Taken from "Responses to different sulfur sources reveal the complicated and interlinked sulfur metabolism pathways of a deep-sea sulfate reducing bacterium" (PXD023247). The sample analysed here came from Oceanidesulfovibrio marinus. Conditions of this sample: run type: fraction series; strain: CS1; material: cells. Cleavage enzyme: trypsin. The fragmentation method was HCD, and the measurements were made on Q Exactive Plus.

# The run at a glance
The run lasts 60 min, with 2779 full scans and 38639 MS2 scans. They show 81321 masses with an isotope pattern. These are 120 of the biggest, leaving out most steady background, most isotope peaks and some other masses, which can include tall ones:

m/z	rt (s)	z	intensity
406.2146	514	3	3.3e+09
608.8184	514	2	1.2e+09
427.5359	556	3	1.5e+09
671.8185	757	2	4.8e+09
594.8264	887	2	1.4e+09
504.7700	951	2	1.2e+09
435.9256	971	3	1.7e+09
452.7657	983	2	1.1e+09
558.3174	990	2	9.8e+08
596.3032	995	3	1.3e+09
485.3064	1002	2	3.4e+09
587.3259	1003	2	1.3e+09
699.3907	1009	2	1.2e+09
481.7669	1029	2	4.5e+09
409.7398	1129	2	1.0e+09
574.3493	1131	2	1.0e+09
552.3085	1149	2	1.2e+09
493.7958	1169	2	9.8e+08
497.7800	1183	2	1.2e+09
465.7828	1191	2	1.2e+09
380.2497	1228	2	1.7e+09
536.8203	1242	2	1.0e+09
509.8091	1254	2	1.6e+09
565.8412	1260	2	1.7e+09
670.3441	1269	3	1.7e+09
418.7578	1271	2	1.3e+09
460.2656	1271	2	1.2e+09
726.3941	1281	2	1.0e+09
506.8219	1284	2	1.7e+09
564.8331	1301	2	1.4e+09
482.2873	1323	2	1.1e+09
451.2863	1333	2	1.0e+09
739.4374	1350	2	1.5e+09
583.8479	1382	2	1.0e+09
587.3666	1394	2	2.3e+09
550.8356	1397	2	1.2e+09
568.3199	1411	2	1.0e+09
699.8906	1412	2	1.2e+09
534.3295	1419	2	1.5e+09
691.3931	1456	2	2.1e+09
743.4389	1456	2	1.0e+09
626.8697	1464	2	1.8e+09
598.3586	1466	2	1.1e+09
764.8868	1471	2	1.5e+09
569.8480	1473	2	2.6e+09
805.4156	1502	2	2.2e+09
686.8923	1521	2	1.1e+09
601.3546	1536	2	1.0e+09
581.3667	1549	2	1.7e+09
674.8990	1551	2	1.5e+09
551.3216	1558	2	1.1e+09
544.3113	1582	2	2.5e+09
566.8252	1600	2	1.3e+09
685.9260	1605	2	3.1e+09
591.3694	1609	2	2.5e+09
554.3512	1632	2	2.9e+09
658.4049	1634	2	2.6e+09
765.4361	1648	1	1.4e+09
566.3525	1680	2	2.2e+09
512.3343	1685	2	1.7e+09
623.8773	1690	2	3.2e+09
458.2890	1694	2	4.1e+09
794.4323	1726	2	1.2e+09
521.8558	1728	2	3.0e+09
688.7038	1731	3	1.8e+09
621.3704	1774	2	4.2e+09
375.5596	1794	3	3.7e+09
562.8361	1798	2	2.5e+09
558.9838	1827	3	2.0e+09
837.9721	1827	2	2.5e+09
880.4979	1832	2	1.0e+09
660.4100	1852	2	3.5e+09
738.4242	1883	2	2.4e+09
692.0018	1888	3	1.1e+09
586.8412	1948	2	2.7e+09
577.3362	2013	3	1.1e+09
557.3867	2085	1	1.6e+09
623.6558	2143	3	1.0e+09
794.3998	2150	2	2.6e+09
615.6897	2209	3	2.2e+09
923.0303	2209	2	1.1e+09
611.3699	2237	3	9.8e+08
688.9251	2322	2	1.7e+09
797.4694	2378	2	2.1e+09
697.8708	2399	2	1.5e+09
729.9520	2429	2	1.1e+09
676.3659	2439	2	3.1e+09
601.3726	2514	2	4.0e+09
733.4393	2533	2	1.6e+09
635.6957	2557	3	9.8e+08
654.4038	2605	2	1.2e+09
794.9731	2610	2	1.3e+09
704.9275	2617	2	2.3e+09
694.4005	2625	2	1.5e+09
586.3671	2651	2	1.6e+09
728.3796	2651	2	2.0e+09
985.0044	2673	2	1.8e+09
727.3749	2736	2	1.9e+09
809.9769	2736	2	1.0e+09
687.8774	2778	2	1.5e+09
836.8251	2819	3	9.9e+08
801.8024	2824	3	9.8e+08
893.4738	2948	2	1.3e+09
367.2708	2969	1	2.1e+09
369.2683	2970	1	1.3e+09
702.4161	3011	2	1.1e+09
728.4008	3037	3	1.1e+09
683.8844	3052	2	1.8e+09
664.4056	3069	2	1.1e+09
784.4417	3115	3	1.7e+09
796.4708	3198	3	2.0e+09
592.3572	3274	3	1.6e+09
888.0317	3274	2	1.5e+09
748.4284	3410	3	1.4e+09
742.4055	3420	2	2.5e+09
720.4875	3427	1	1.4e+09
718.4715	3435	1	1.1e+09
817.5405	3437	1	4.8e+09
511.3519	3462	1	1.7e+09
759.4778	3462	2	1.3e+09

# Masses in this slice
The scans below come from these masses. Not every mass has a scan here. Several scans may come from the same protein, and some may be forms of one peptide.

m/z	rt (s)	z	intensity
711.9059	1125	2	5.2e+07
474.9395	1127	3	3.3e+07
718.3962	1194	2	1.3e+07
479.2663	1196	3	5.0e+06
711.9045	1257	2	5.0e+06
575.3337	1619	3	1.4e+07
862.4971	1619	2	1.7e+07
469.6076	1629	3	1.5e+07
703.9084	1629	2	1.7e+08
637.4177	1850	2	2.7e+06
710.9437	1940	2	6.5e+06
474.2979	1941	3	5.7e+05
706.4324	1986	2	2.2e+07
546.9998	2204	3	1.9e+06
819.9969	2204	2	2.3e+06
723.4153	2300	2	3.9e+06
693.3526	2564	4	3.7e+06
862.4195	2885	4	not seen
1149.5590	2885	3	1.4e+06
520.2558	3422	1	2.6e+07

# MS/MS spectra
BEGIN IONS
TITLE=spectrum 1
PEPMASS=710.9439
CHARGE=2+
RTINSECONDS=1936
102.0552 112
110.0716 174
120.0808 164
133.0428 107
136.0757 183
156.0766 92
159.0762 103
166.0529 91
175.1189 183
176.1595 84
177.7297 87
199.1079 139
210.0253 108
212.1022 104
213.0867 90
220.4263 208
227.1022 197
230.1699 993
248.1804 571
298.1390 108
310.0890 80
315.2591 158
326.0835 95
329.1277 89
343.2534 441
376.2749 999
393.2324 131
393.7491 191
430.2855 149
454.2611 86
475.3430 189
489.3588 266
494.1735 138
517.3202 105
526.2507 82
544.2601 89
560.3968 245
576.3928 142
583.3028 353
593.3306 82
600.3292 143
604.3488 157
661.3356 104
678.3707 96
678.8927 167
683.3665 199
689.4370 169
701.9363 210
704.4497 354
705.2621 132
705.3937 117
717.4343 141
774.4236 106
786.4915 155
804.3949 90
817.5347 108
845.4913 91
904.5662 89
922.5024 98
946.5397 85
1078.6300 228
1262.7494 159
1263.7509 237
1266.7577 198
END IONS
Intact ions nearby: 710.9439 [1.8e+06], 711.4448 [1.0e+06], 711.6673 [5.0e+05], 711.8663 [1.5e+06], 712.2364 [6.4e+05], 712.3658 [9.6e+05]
Peak identities: y1 = 376.2749, y2 = 475.3430, y3 = 576.3928, y5 = 704.4497, y6 = 817.5347, y7 = 904.5662, y9 = 1078.6300, b1 = 343.2534, b2 = 430.2855, b3 = 517.3202, b4 = 604.3488, b5 = 717.4343, b7 = 845.4913, b8 = 946.5397, a1 = 315.2591, a5 = 689.4370, parent-H2O 2+ = 701.9363, tag ion = 230.1699
Putative IDs: {"[TMT6plex]-LSSSIGATVK[TMT6plex]": "confident"}

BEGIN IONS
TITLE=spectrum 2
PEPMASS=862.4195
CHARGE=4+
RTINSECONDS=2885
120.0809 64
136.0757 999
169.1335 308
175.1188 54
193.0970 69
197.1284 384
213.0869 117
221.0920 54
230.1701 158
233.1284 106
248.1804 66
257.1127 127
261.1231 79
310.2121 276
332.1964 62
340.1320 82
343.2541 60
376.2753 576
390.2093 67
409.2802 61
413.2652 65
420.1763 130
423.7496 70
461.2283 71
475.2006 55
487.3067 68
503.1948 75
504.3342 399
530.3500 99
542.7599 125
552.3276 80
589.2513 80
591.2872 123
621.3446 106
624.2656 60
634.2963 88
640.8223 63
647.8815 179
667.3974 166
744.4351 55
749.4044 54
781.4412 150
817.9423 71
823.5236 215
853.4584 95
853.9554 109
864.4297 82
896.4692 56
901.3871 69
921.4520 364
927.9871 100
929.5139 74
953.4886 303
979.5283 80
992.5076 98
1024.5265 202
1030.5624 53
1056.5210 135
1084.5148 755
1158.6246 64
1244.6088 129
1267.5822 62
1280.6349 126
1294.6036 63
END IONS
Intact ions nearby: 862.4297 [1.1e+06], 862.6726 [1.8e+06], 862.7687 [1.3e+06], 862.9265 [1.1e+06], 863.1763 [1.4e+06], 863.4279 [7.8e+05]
Peak identities: y1 = 376.2753, y2 = 504.3342, y3 = 667.3974, y4 = 781.4412, y5 = 896.4692, y6 = 953.4886, y7 = 1024.5265, y9 = 1244.6088, b1 = 343.2541, b3 = 621.3446, b4 = 749.4044, b5 = 864.4297, b6 = 921.4520, b7 = 1084.5148, b9 = 1280.6349, y2-NH3 = 487.3067, a7 = 1056.5210, internal PV-CO = 169.1335, internal GY-CO = 193.0970, internal PV = 197.1284, internal GY = 221.0920, internal YP-CO = 233.1284, internal YP = 261.1231, internal PVL = 310.2121, internal PVLV = 409.2802, imm. Y = 136.0757, tag ion = 230.1701
Putative IDs: {"[TMT6plex]-IYDQDGYPVLVSYGQSGMGYAGDNYQK[TMT6plex]": "confident"}

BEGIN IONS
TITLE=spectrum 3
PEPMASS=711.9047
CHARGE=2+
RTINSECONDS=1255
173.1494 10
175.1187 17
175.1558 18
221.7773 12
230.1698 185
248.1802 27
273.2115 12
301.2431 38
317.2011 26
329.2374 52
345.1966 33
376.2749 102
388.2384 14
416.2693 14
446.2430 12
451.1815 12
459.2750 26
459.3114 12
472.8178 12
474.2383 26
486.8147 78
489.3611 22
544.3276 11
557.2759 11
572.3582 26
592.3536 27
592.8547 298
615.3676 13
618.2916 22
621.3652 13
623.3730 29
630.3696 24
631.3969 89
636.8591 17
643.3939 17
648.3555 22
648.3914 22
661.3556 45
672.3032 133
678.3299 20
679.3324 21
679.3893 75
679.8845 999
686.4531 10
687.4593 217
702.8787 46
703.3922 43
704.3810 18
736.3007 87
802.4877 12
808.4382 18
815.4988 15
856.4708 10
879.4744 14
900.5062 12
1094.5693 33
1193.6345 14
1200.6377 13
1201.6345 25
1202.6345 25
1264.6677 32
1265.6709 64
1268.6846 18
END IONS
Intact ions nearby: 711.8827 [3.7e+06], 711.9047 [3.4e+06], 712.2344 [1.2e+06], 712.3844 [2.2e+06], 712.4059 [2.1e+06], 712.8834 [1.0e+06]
Peak identities: y1 = 376.2749, b1 = 317.2011, b2 = 388.2384, b3 = 459.2750, b4 = 572.3582, b5 = 643.3939, y2-CH4SO = 459.3114, parent-NH3 2+ = 703.3922, tag ion = 230.1698
Putative IDs: {"[TMT6plex]-SAALAQEM[Oxidation]K[TMT6plex]": "fairly confident"}

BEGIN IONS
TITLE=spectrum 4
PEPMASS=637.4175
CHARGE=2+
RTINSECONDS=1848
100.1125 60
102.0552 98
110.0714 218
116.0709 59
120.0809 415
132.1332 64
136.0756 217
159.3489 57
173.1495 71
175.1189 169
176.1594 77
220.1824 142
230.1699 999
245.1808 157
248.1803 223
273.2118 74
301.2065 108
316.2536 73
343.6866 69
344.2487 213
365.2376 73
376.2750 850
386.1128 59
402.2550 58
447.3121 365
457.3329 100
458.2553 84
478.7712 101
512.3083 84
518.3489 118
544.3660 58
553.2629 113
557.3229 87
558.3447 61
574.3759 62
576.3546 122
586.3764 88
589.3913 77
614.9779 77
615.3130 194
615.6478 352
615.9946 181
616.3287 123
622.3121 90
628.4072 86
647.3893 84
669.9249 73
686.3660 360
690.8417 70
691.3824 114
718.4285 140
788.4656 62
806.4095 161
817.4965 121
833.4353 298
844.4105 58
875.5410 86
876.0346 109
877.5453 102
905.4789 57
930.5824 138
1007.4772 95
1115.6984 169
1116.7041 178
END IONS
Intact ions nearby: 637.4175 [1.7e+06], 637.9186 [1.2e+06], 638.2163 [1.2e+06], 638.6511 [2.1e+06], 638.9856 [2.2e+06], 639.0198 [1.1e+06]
Peak identities: y1 = 376.2750, y3 = 589.3913, b1 = 301.2065, b2 = 402.2550, b4 = 586.3764, y2-H2O = 457.3329, a1 = 273.2118, parent-H2O 2+ = 628.4072, tag ion = 230.1699
Putative IDs: {"[TMT6plex]-ATAIVNVK[TMT6plex]": "tentative"}

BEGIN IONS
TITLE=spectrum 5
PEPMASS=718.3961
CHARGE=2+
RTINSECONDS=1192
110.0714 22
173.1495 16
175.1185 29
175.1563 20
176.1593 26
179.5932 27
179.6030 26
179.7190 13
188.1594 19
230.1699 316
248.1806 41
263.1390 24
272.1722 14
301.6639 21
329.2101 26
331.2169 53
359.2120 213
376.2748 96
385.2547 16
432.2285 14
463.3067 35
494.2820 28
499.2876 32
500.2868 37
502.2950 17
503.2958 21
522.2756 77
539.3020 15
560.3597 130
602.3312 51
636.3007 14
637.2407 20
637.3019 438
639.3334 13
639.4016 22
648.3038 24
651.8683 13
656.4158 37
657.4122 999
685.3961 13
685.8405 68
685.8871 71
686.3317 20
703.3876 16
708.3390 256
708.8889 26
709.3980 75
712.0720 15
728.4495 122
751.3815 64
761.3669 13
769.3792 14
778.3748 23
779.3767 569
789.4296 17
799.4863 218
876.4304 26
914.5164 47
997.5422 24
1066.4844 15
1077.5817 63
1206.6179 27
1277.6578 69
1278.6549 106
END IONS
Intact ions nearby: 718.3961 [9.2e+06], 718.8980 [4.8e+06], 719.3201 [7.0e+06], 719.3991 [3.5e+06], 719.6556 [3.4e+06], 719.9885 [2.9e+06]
Peak identities: y1 = 376.2748, y2 = 463.3067, y3 = 560.3597, y4 = 657.4122, y4 2+ = 329.2101, y5 = 728.4495, y6 = 799.4863, y7 = 914.5164, y8 = 1077.5817, b1 = 359.2120, b2 = 522.2756, b3 = 637.3019, b4 = 708.3390, b5 = 779.3767, b6 = 876.4304, y4-H2O = 639.4016, b5-H2O = 761.3669, a1 = 331.2169, a2 = 494.2820, a5 = 751.3815, tag ion = 230.1699
Putative IDs: {"[TMT6plex]-EYDAAPPSK[TMT6plex]": "confident"}

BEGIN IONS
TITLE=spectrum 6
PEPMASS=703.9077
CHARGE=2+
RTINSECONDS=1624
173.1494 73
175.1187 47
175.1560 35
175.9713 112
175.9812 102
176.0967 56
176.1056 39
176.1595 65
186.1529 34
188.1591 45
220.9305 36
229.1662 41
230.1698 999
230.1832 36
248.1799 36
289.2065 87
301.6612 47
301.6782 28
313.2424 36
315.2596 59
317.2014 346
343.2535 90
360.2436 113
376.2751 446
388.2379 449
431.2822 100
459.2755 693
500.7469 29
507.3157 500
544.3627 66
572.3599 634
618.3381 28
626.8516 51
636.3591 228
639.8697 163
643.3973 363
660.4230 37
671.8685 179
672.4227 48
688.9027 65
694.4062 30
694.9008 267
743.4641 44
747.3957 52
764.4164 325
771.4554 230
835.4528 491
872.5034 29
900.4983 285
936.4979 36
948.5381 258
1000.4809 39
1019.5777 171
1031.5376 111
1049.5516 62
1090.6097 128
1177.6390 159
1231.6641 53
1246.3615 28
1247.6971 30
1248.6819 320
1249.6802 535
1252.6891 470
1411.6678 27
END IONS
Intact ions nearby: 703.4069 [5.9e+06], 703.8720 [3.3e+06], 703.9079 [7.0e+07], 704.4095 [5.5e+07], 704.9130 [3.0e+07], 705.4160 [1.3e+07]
Compared with scan 3, this peptide measures about 15.99 Da lighter. Recurring here: that scan's b1, b2, b3, b4, b5 and y1.
Peak identities: y1 = 376.2751, y2 = 507.3157, y3 = 636.3591, y4 = 764.4164, y5 = 835.4528, y6 = 948.5381, y7 = 1019.5777, y8 = 1090.6097, b1 = 317.2014, b2 = 388.2379, b3 = 459.2755, b4 = 572.3599, b5 = 643.3973, b6 = 771.4554, b7 = 900.4983, b8 = 1031.5376, y4-NH3 = 747.3957, a1 = 289.2065, a2 = 360.2436, a3 = 431.2822, a4 = 544.3627, a6 = 743.4641, a7 = 872.5034, parent-H2O 2+ = 694.9008, tag ion = 230.1698
Putative IDs: {"[TMT6plex]-SAALAQEMK[TMT6plex]": "confident"}

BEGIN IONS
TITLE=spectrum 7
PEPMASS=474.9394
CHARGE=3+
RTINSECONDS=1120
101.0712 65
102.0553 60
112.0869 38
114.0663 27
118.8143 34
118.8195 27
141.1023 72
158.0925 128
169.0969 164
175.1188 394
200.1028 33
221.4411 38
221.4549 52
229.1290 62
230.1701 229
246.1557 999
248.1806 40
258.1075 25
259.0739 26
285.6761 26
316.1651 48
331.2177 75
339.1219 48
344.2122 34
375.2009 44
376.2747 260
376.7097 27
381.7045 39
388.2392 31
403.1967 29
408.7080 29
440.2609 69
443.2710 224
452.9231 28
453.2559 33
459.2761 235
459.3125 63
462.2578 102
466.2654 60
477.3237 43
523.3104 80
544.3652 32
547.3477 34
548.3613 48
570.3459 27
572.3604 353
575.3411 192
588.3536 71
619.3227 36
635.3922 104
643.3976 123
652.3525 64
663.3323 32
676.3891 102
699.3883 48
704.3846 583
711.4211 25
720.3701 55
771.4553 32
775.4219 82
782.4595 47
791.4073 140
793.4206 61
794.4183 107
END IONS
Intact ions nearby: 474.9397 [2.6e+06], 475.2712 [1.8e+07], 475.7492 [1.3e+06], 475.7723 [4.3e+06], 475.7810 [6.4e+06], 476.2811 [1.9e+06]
The same neutral mass as scan 3, at another charge, but 2 min earlier. The peaks in common include scan 3's b2, b3, b4, b5 and y1.
Peak identities: y1 = 376.2747, y2 = 523.3104, y3 = 652.3525, b2 = 388.2392, b3 = 459.2761, b4 = 572.3604, b5 = 643.3976, b6 = 771.4553, y2-CH4SO = 459.3125, y3-CH4SO = 588.3536, y4-H2O 2+ = 381.7045, a4 = 544.3652, imm. Q = 101.0712, imm. E = 102.0553, tag ion = 230.1701
Putative IDs: {"[TMT6plex]-SAALAQEM[Oxidation]K[TMT6plex]": "confident"}

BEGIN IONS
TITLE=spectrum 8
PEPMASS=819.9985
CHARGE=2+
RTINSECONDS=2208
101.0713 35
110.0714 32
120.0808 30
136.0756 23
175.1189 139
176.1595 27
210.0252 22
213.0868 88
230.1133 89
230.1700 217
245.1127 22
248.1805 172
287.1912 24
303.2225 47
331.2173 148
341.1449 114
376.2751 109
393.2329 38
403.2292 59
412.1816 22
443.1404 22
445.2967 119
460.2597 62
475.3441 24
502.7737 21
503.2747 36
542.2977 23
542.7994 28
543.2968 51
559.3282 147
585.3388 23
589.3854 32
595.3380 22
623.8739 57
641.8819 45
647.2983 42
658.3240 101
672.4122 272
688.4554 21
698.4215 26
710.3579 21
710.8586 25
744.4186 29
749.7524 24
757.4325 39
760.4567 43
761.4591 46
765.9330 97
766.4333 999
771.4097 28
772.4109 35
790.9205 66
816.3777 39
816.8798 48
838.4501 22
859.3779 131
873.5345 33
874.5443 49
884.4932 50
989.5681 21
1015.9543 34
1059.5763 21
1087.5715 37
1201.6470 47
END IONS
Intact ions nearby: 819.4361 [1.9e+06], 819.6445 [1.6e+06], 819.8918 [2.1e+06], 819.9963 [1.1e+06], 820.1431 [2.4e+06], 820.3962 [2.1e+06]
Peak identities: y1 = 376.2751, y2 = 475.3441, y3 = 589.3854, y4 = 688.4554, b1 = 393.2329, b6 = 838.4501, imm. Y = 136.0756, tag ion = 230.1700
Putative IDs: {"[TMT6plex]-YTTATAIVNVK[TMT6plex]": "fairly confident"}

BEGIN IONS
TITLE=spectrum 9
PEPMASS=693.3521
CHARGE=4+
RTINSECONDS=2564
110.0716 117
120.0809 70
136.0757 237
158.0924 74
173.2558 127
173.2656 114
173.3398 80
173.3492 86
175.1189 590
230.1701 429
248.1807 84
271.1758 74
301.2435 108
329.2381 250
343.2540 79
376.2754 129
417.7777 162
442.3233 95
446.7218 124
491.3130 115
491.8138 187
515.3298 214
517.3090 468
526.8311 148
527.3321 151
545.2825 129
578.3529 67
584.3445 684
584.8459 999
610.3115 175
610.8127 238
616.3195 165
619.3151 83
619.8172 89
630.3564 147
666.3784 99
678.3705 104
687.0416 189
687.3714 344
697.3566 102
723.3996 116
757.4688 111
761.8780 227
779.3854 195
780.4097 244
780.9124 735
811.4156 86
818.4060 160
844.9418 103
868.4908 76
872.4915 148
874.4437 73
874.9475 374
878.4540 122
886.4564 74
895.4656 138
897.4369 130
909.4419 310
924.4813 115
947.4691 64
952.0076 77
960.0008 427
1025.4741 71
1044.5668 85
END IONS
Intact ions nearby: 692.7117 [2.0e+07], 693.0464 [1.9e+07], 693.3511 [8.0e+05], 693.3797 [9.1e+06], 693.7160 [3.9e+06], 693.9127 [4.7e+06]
Peak identities: y1 = 175.1189, y4 = 545.2825, y5 = 616.3195, y6 = 779.3854, y7 = 878.4540, b5 = 868.4908, b10 2+ = 697.3566, b11 2+ = 761.8780, b12 2+ = 811.4156, b14 2+ = 897.4369, y1-NH3 = 158.0924, imm. H = 110.0716, imm. Y = 136.0757, tag ion = 230.1701
Putative IDs: {"[TMT6plex]-WTITHPENGQEVN[Deamidated]GVVYAWSPR": "fairly confident"}

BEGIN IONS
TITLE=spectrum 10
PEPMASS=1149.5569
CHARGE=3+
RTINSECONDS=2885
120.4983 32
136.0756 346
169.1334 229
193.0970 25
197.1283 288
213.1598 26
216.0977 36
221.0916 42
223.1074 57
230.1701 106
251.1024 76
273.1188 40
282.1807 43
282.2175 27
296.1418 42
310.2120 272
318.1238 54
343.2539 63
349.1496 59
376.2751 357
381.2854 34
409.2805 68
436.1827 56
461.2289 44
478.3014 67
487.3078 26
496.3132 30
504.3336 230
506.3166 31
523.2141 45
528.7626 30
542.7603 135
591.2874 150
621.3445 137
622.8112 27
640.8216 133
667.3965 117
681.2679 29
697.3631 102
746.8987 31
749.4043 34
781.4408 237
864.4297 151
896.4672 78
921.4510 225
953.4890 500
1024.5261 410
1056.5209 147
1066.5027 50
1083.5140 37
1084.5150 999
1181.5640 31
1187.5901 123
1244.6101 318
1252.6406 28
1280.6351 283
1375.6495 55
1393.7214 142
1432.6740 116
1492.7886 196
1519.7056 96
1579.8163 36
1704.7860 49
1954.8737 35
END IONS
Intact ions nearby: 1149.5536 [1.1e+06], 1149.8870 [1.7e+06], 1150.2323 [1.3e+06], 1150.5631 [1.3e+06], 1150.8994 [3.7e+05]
The same neutral mass as scan 2, at another charge and at about the same time. Recurring here: scan 2's y1, y2, y3, y4, y5, y6, y7 and y9.
Peak identities: y1 = 376.2751, y2 = 504.3336, y3 = 667.3965, y4 = 781.4408, y5 = 896.4672, y6 = 953.4890, y7 = 1024.5261, y8 = 1187.5901, y9 = 1244.6101, y9 2+ = 622.8112, y10 = 1375.6495, y11 = 1432.6740, y12 = 1519.7056, y14 = 1704.7860, y16 = 1954.8737, b1 = 343.2539, b2 = 506.3166, b3 = 621.3445, b4 = 749.4043, b5 = 864.4297, b6 = 921.4510, b7 = 1084.5150, b8 = 1181.5640, b9 = 1280.6351, b10 = 1393.7214, b11 = 1492.7886, b12 = 1579.8163, y2-NH3 = 487.3078, b7-H2O = 1066.5027, a7 = 1056.5209, a9 = 1252.6406, internal PV-CO = 169.1334, internal GY-CO = 193.0970, internal PV = 197.1283, internal VL = 213.1598, internal QS = 216.0977, internal GY = 221.0916, internal SY-CO = 223.1074, internal SY = 251.1024, internal GQS = 273.1188, internal PVL = 310.2120, internal YGQ = 349.1496, internal PVLV = 409.2805, internal SYGQ = 436.1827, internal PVLVS = 496.3132, imm. Y = 136.0756, tag ion = 230.1701
Putative IDs: {"[TMT6plex]-IYDQDGYPVLVSYGQSGMGYAGDNYQK[TMT6plex]": "confident"}

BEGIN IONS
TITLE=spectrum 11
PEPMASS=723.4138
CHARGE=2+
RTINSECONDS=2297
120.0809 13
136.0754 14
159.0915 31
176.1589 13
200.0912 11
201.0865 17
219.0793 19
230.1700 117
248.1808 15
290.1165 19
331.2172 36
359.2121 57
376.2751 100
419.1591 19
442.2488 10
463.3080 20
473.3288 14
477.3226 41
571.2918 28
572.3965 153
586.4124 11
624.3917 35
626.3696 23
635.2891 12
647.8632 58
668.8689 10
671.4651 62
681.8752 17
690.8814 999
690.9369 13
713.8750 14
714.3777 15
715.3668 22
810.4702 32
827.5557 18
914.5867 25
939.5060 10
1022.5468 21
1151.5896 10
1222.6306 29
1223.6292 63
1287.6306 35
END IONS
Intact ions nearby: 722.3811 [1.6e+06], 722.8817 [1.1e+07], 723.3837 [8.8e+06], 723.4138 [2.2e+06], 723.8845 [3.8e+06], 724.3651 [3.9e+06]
Peak identities: y1 = 376.2751, y3 = 572.3965, y4 = 671.4651, y6 = 827.5557, y7 = 914.5867, b2 = 219.0793, b3 = 290.1165, b4 = 419.1591, tag ion = 230.1700
Putative IDs: {"SMAELSGVVPVK[TMT6plex]": "confident"}

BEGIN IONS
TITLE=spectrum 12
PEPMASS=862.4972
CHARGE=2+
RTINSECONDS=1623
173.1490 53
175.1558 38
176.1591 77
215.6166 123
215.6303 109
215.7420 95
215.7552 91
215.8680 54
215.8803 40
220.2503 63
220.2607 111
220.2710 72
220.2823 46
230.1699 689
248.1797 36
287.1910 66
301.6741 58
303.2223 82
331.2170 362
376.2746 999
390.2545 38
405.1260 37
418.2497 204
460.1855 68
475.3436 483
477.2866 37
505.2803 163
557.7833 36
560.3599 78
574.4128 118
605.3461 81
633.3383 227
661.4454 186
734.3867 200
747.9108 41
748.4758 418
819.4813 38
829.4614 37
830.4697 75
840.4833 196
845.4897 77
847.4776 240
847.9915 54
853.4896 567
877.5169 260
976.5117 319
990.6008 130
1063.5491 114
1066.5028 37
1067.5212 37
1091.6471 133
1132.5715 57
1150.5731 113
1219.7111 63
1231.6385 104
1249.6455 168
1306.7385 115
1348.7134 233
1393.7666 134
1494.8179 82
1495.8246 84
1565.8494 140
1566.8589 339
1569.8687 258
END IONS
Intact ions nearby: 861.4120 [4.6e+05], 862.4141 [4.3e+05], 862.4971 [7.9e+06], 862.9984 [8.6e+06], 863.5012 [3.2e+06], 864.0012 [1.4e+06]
Peak identities: y1 = 376.2746, y2 = 475.3436, y3 = 574.4128, y4 = 661.4454, y5 = 748.4758, y6 = 877.5169, y7 = 990.6008, y8 = 1091.6471, y9 = 1219.7111, y10 = 1306.7385, y11 = 1393.7666, b1 = 331.2170, b2 = 418.2497, b3 = 505.2803, b4 = 633.3383, b5 = 734.3867, b6 = 847.4776, b7 = 976.5117, b8 = 1063.5491, b9 = 1150.5731, b10 = 1249.6455, b11 = 1348.7134, b6-H2O = 829.4614, b9-H2O = 1132.5715, b10-H2O = 1231.6385, a1 = 303.2223, a2 = 390.2545, a3 = 477.2866, a4 = 605.3461, a6 = 819.4813, parent-H2O 2+ = 853.4896, tag ion = 230.1699
Putative IDs: {"[TMT6plex]-TSSQTLESSVVK[TMT6plex]": "confident"}

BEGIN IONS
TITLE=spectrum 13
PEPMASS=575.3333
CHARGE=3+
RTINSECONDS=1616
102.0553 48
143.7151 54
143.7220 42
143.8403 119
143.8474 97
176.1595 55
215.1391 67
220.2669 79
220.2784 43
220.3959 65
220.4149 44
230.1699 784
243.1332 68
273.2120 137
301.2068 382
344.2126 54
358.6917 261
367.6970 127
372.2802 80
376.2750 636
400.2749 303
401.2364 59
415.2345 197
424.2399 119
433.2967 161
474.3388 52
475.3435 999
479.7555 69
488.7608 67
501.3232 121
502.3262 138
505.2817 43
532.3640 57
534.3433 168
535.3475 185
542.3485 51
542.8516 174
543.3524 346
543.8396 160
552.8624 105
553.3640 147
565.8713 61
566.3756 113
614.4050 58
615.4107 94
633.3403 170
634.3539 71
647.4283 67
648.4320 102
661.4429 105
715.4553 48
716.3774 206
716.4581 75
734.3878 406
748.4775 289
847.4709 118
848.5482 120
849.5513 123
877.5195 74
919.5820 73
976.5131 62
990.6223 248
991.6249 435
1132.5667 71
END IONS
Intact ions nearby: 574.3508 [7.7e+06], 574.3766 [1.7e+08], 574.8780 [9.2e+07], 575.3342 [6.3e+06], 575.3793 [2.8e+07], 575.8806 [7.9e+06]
Same neutral mass as scan 12, at another charge and at about the same time. Recurring here: that scan's b5, b6, b7, y1, y2, y4, y5 and y6.
Peak identities: y1 = 376.2750, y2 = 475.3435, y4 = 661.4429, y5 = 748.4775, y6 = 877.5195, b3 = 505.2817, b4 = 633.3403, b5 = 734.3878, b6 = 847.4709, b7 = 976.5131, b5-H2O = 716.3774, b9-H2O = 1132.5667, imm. E = 102.0553, tag ion = 230.1699
Putative IDs: {"[TMT6plex]-TSSQTLESSVVK[TMT6plex]": "confident"}

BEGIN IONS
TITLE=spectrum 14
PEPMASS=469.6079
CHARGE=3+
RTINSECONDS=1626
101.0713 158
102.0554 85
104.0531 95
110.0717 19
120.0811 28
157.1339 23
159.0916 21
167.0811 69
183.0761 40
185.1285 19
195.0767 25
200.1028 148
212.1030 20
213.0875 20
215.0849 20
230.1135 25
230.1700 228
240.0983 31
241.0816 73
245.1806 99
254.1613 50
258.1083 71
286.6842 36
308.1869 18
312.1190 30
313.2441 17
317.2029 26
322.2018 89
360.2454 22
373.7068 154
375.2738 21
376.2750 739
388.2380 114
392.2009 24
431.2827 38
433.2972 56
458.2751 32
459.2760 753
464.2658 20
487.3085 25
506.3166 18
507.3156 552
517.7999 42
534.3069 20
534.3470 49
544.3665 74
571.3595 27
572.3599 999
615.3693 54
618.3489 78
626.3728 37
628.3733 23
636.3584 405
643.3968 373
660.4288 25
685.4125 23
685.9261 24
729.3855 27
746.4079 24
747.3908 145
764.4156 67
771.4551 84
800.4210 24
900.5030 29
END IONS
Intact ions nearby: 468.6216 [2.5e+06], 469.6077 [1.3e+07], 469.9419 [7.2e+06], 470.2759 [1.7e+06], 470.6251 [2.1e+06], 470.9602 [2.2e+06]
Same neutral mass as scan 6, in a different charge state and at about the same time. Recurring here: scan 6's b4, b5, b6, b7, y1, y2, y3 and y4.
Peak identities: y1 = 376.2750, y2 = 507.3156, y2 2+ = 254.1613, y3 = 636.3584, y4 = 764.4156, b1 = 317.2029, b2 = 388.2380, b3 = 459.2760, b4 = 572.3599, b5 = 643.3968, b6 = 771.4551, b7 = 900.5030, y3-H2O = 618.3489, y4-H2O = 746.4079, y4-NH3 = 747.3908, y4-H2O 2+ = 373.7068, a2 = 360.2454, a3 = 431.2827, a4 = 544.3665, internal AL-CO = 157.1339, internal AL = 185.1285, internal AQ = 200.1028, internal QE-CO = 230.1135, internal QE-H2O = 240.0983, internal QE = 258.1083, imm. Q = 101.0713, imm. E = 102.0554, imm. M = 104.0531, tag ion = 230.1700
Putative IDs: {"[TMT6plex]-SAALAQEMK[TMT6plex]": "confident"}

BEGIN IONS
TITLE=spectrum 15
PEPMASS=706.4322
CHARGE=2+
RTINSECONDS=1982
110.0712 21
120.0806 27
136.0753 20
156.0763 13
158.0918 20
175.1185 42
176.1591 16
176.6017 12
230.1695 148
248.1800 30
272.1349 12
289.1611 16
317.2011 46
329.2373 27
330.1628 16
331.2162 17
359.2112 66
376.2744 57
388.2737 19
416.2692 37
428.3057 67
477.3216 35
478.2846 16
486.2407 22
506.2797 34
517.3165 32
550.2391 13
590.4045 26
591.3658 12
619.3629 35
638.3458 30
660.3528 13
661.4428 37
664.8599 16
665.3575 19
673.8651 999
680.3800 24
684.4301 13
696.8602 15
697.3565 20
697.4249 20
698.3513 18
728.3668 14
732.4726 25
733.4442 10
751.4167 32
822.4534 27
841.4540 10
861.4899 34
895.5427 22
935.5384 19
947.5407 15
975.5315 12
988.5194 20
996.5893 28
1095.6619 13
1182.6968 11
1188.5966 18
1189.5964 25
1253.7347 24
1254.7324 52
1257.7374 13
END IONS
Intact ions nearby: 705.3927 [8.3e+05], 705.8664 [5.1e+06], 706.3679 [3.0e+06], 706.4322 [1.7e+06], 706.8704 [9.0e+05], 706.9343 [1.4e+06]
Peak identities: y1 = 376.2744, y2 = 477.3216, y3 = 590.4045, y4 = 661.4428, y5 = 732.4726, y6 = 895.5427, y7 = 996.5893, y8 = 1095.6619, b1 = 317.2011, b2 = 416.2692, b3 = 517.3165, b4 = 680.3800, b5 = 751.4167, b6 = 822.4534, b7 = 935.5384, a2 = 388.2737, parent-H2O 2+ = 697.4249, imm. Y = 136.0753, tag ion = 230.1695
Putative IDs: {"[TMT6plex]-SVTYAALTK[TMT6plex]": "confident"}
Probable co-eluting peptide: [TMT6plex]-EFILENM[Oxidation]GGR, charge 2, m/z 705.87; its peaks: y1 = 175.1185, y3 = 289.1611, b2 = 506.2797, y5 = 550.2391, b3 = 619.3629, b5 = 861.4899, b6 = 975.5315

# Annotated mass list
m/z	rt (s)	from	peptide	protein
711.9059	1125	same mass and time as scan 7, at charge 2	[TMT6plex]-SAALAQEM[Oxidation]K[TMT6plex]	DUF6844 domain-containing protein (A0ABX6NI89)
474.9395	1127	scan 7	[TMT6plex]-SAALAQEM[Oxidation]K[TMT6plex]	DUF6844 domain-containing protein (A0ABX6NI89)
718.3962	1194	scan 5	[TMT6plex]-EYDAAPPSK[TMT6plex]	DUF6844 domain-containing protein (A0ABX6NI89)
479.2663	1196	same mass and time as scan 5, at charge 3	[TMT6plex]-EYDAAPPSK[TMT6plex]	DUF6844 domain-containing protein (A0ABX6NI89)
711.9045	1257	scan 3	[TMT6plex]-SAALAQEM[Oxidation]K[TMT6plex]	DUF6844 domain-containing protein (A0ABX6NI89)
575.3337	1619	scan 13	[TMT6plex]-TSSQTLESSVVK[TMT6plex]	DUF6844 domain-containing protein (A0ABX6NI89)
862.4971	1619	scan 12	[TMT6plex]-TSSQTLESSVVK[TMT6plex]	DUF6844 domain-containing protein (A0ABX6NI89)
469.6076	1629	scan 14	[TMT6plex]-SAALAQEMK[TMT6plex]	DUF6844 domain-containing protein (A0ABX6NI89)
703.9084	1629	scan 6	[TMT6plex]-SAALAQEMK[TMT6plex]	DUF6844 domain-containing protein (A0ABX6NI89)
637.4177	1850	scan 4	[TMT6plex]-ATAIVNVK[TMT6plex] (uncertain)	DUF6844 domain-containing protein (A0ABX6NI89), if the peptide is right
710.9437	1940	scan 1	[TMT6plex]-LSSSIGATVK[TMT6plex]	DUF6844 domain-containing protein (A0ABX6NI89)
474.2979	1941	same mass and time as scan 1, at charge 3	[TMT6plex]-LSSSIGATVK[TMT6plex]	DUF6844 domain-containing protein (A0ABX6NI89)
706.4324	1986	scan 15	[TMT6plex]-SVTYAALTK[TMT6plex]	Xanthine dehydrogenase family protein molybdopterin-binding subunit (A0ABX6NAW0)
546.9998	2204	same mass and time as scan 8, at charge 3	[TMT6plex]-YTTATAIVNVK[TMT6plex]	DUF6844 domain-containing protein (A0ABX6NI89)
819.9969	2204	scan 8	[TMT6plex]-YTTATAIVNVK[TMT6plex]	DUF6844 domain-containing protein (A0ABX6NI89)
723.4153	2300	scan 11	SMAELSGVVPVK[TMT6plex]	DUF6844 domain-containing protein (A0ABX6NI89)
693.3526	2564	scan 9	[TMT6plex]-WTITHPENGQEVN[Deamidated]GVVYAWSPR	DUF6844 domain-containing protein (A0ABX6NI89)
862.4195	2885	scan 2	[TMT6plex]-IYDQDGYPVLVSYGQSGMGYAGDNYQK[TMT6plex]	DUF6844 domain-containing protein (A0ABX6NI89)
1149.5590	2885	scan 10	[TMT6plex]-IYDQDGYPVLVSYGQSGMGYAGDNYQK[TMT6plex]	DUF6844 domain-containing protein (A0ABX6NI89)
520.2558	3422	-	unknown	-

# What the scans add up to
- Scans 1, 2, 3, 5, 6, 7, 8, 9, 10, 11, 12, 13 and 14: 8 peptides of DUF6844 domain-containing protein (E8L03_15725, A0ABX6NI89). These scans cover residues 198-208, 237-246, 297-305, 322-333, 402-428, 458-469 and 517-547 of its 581 residues. Scan 4 may belong here too.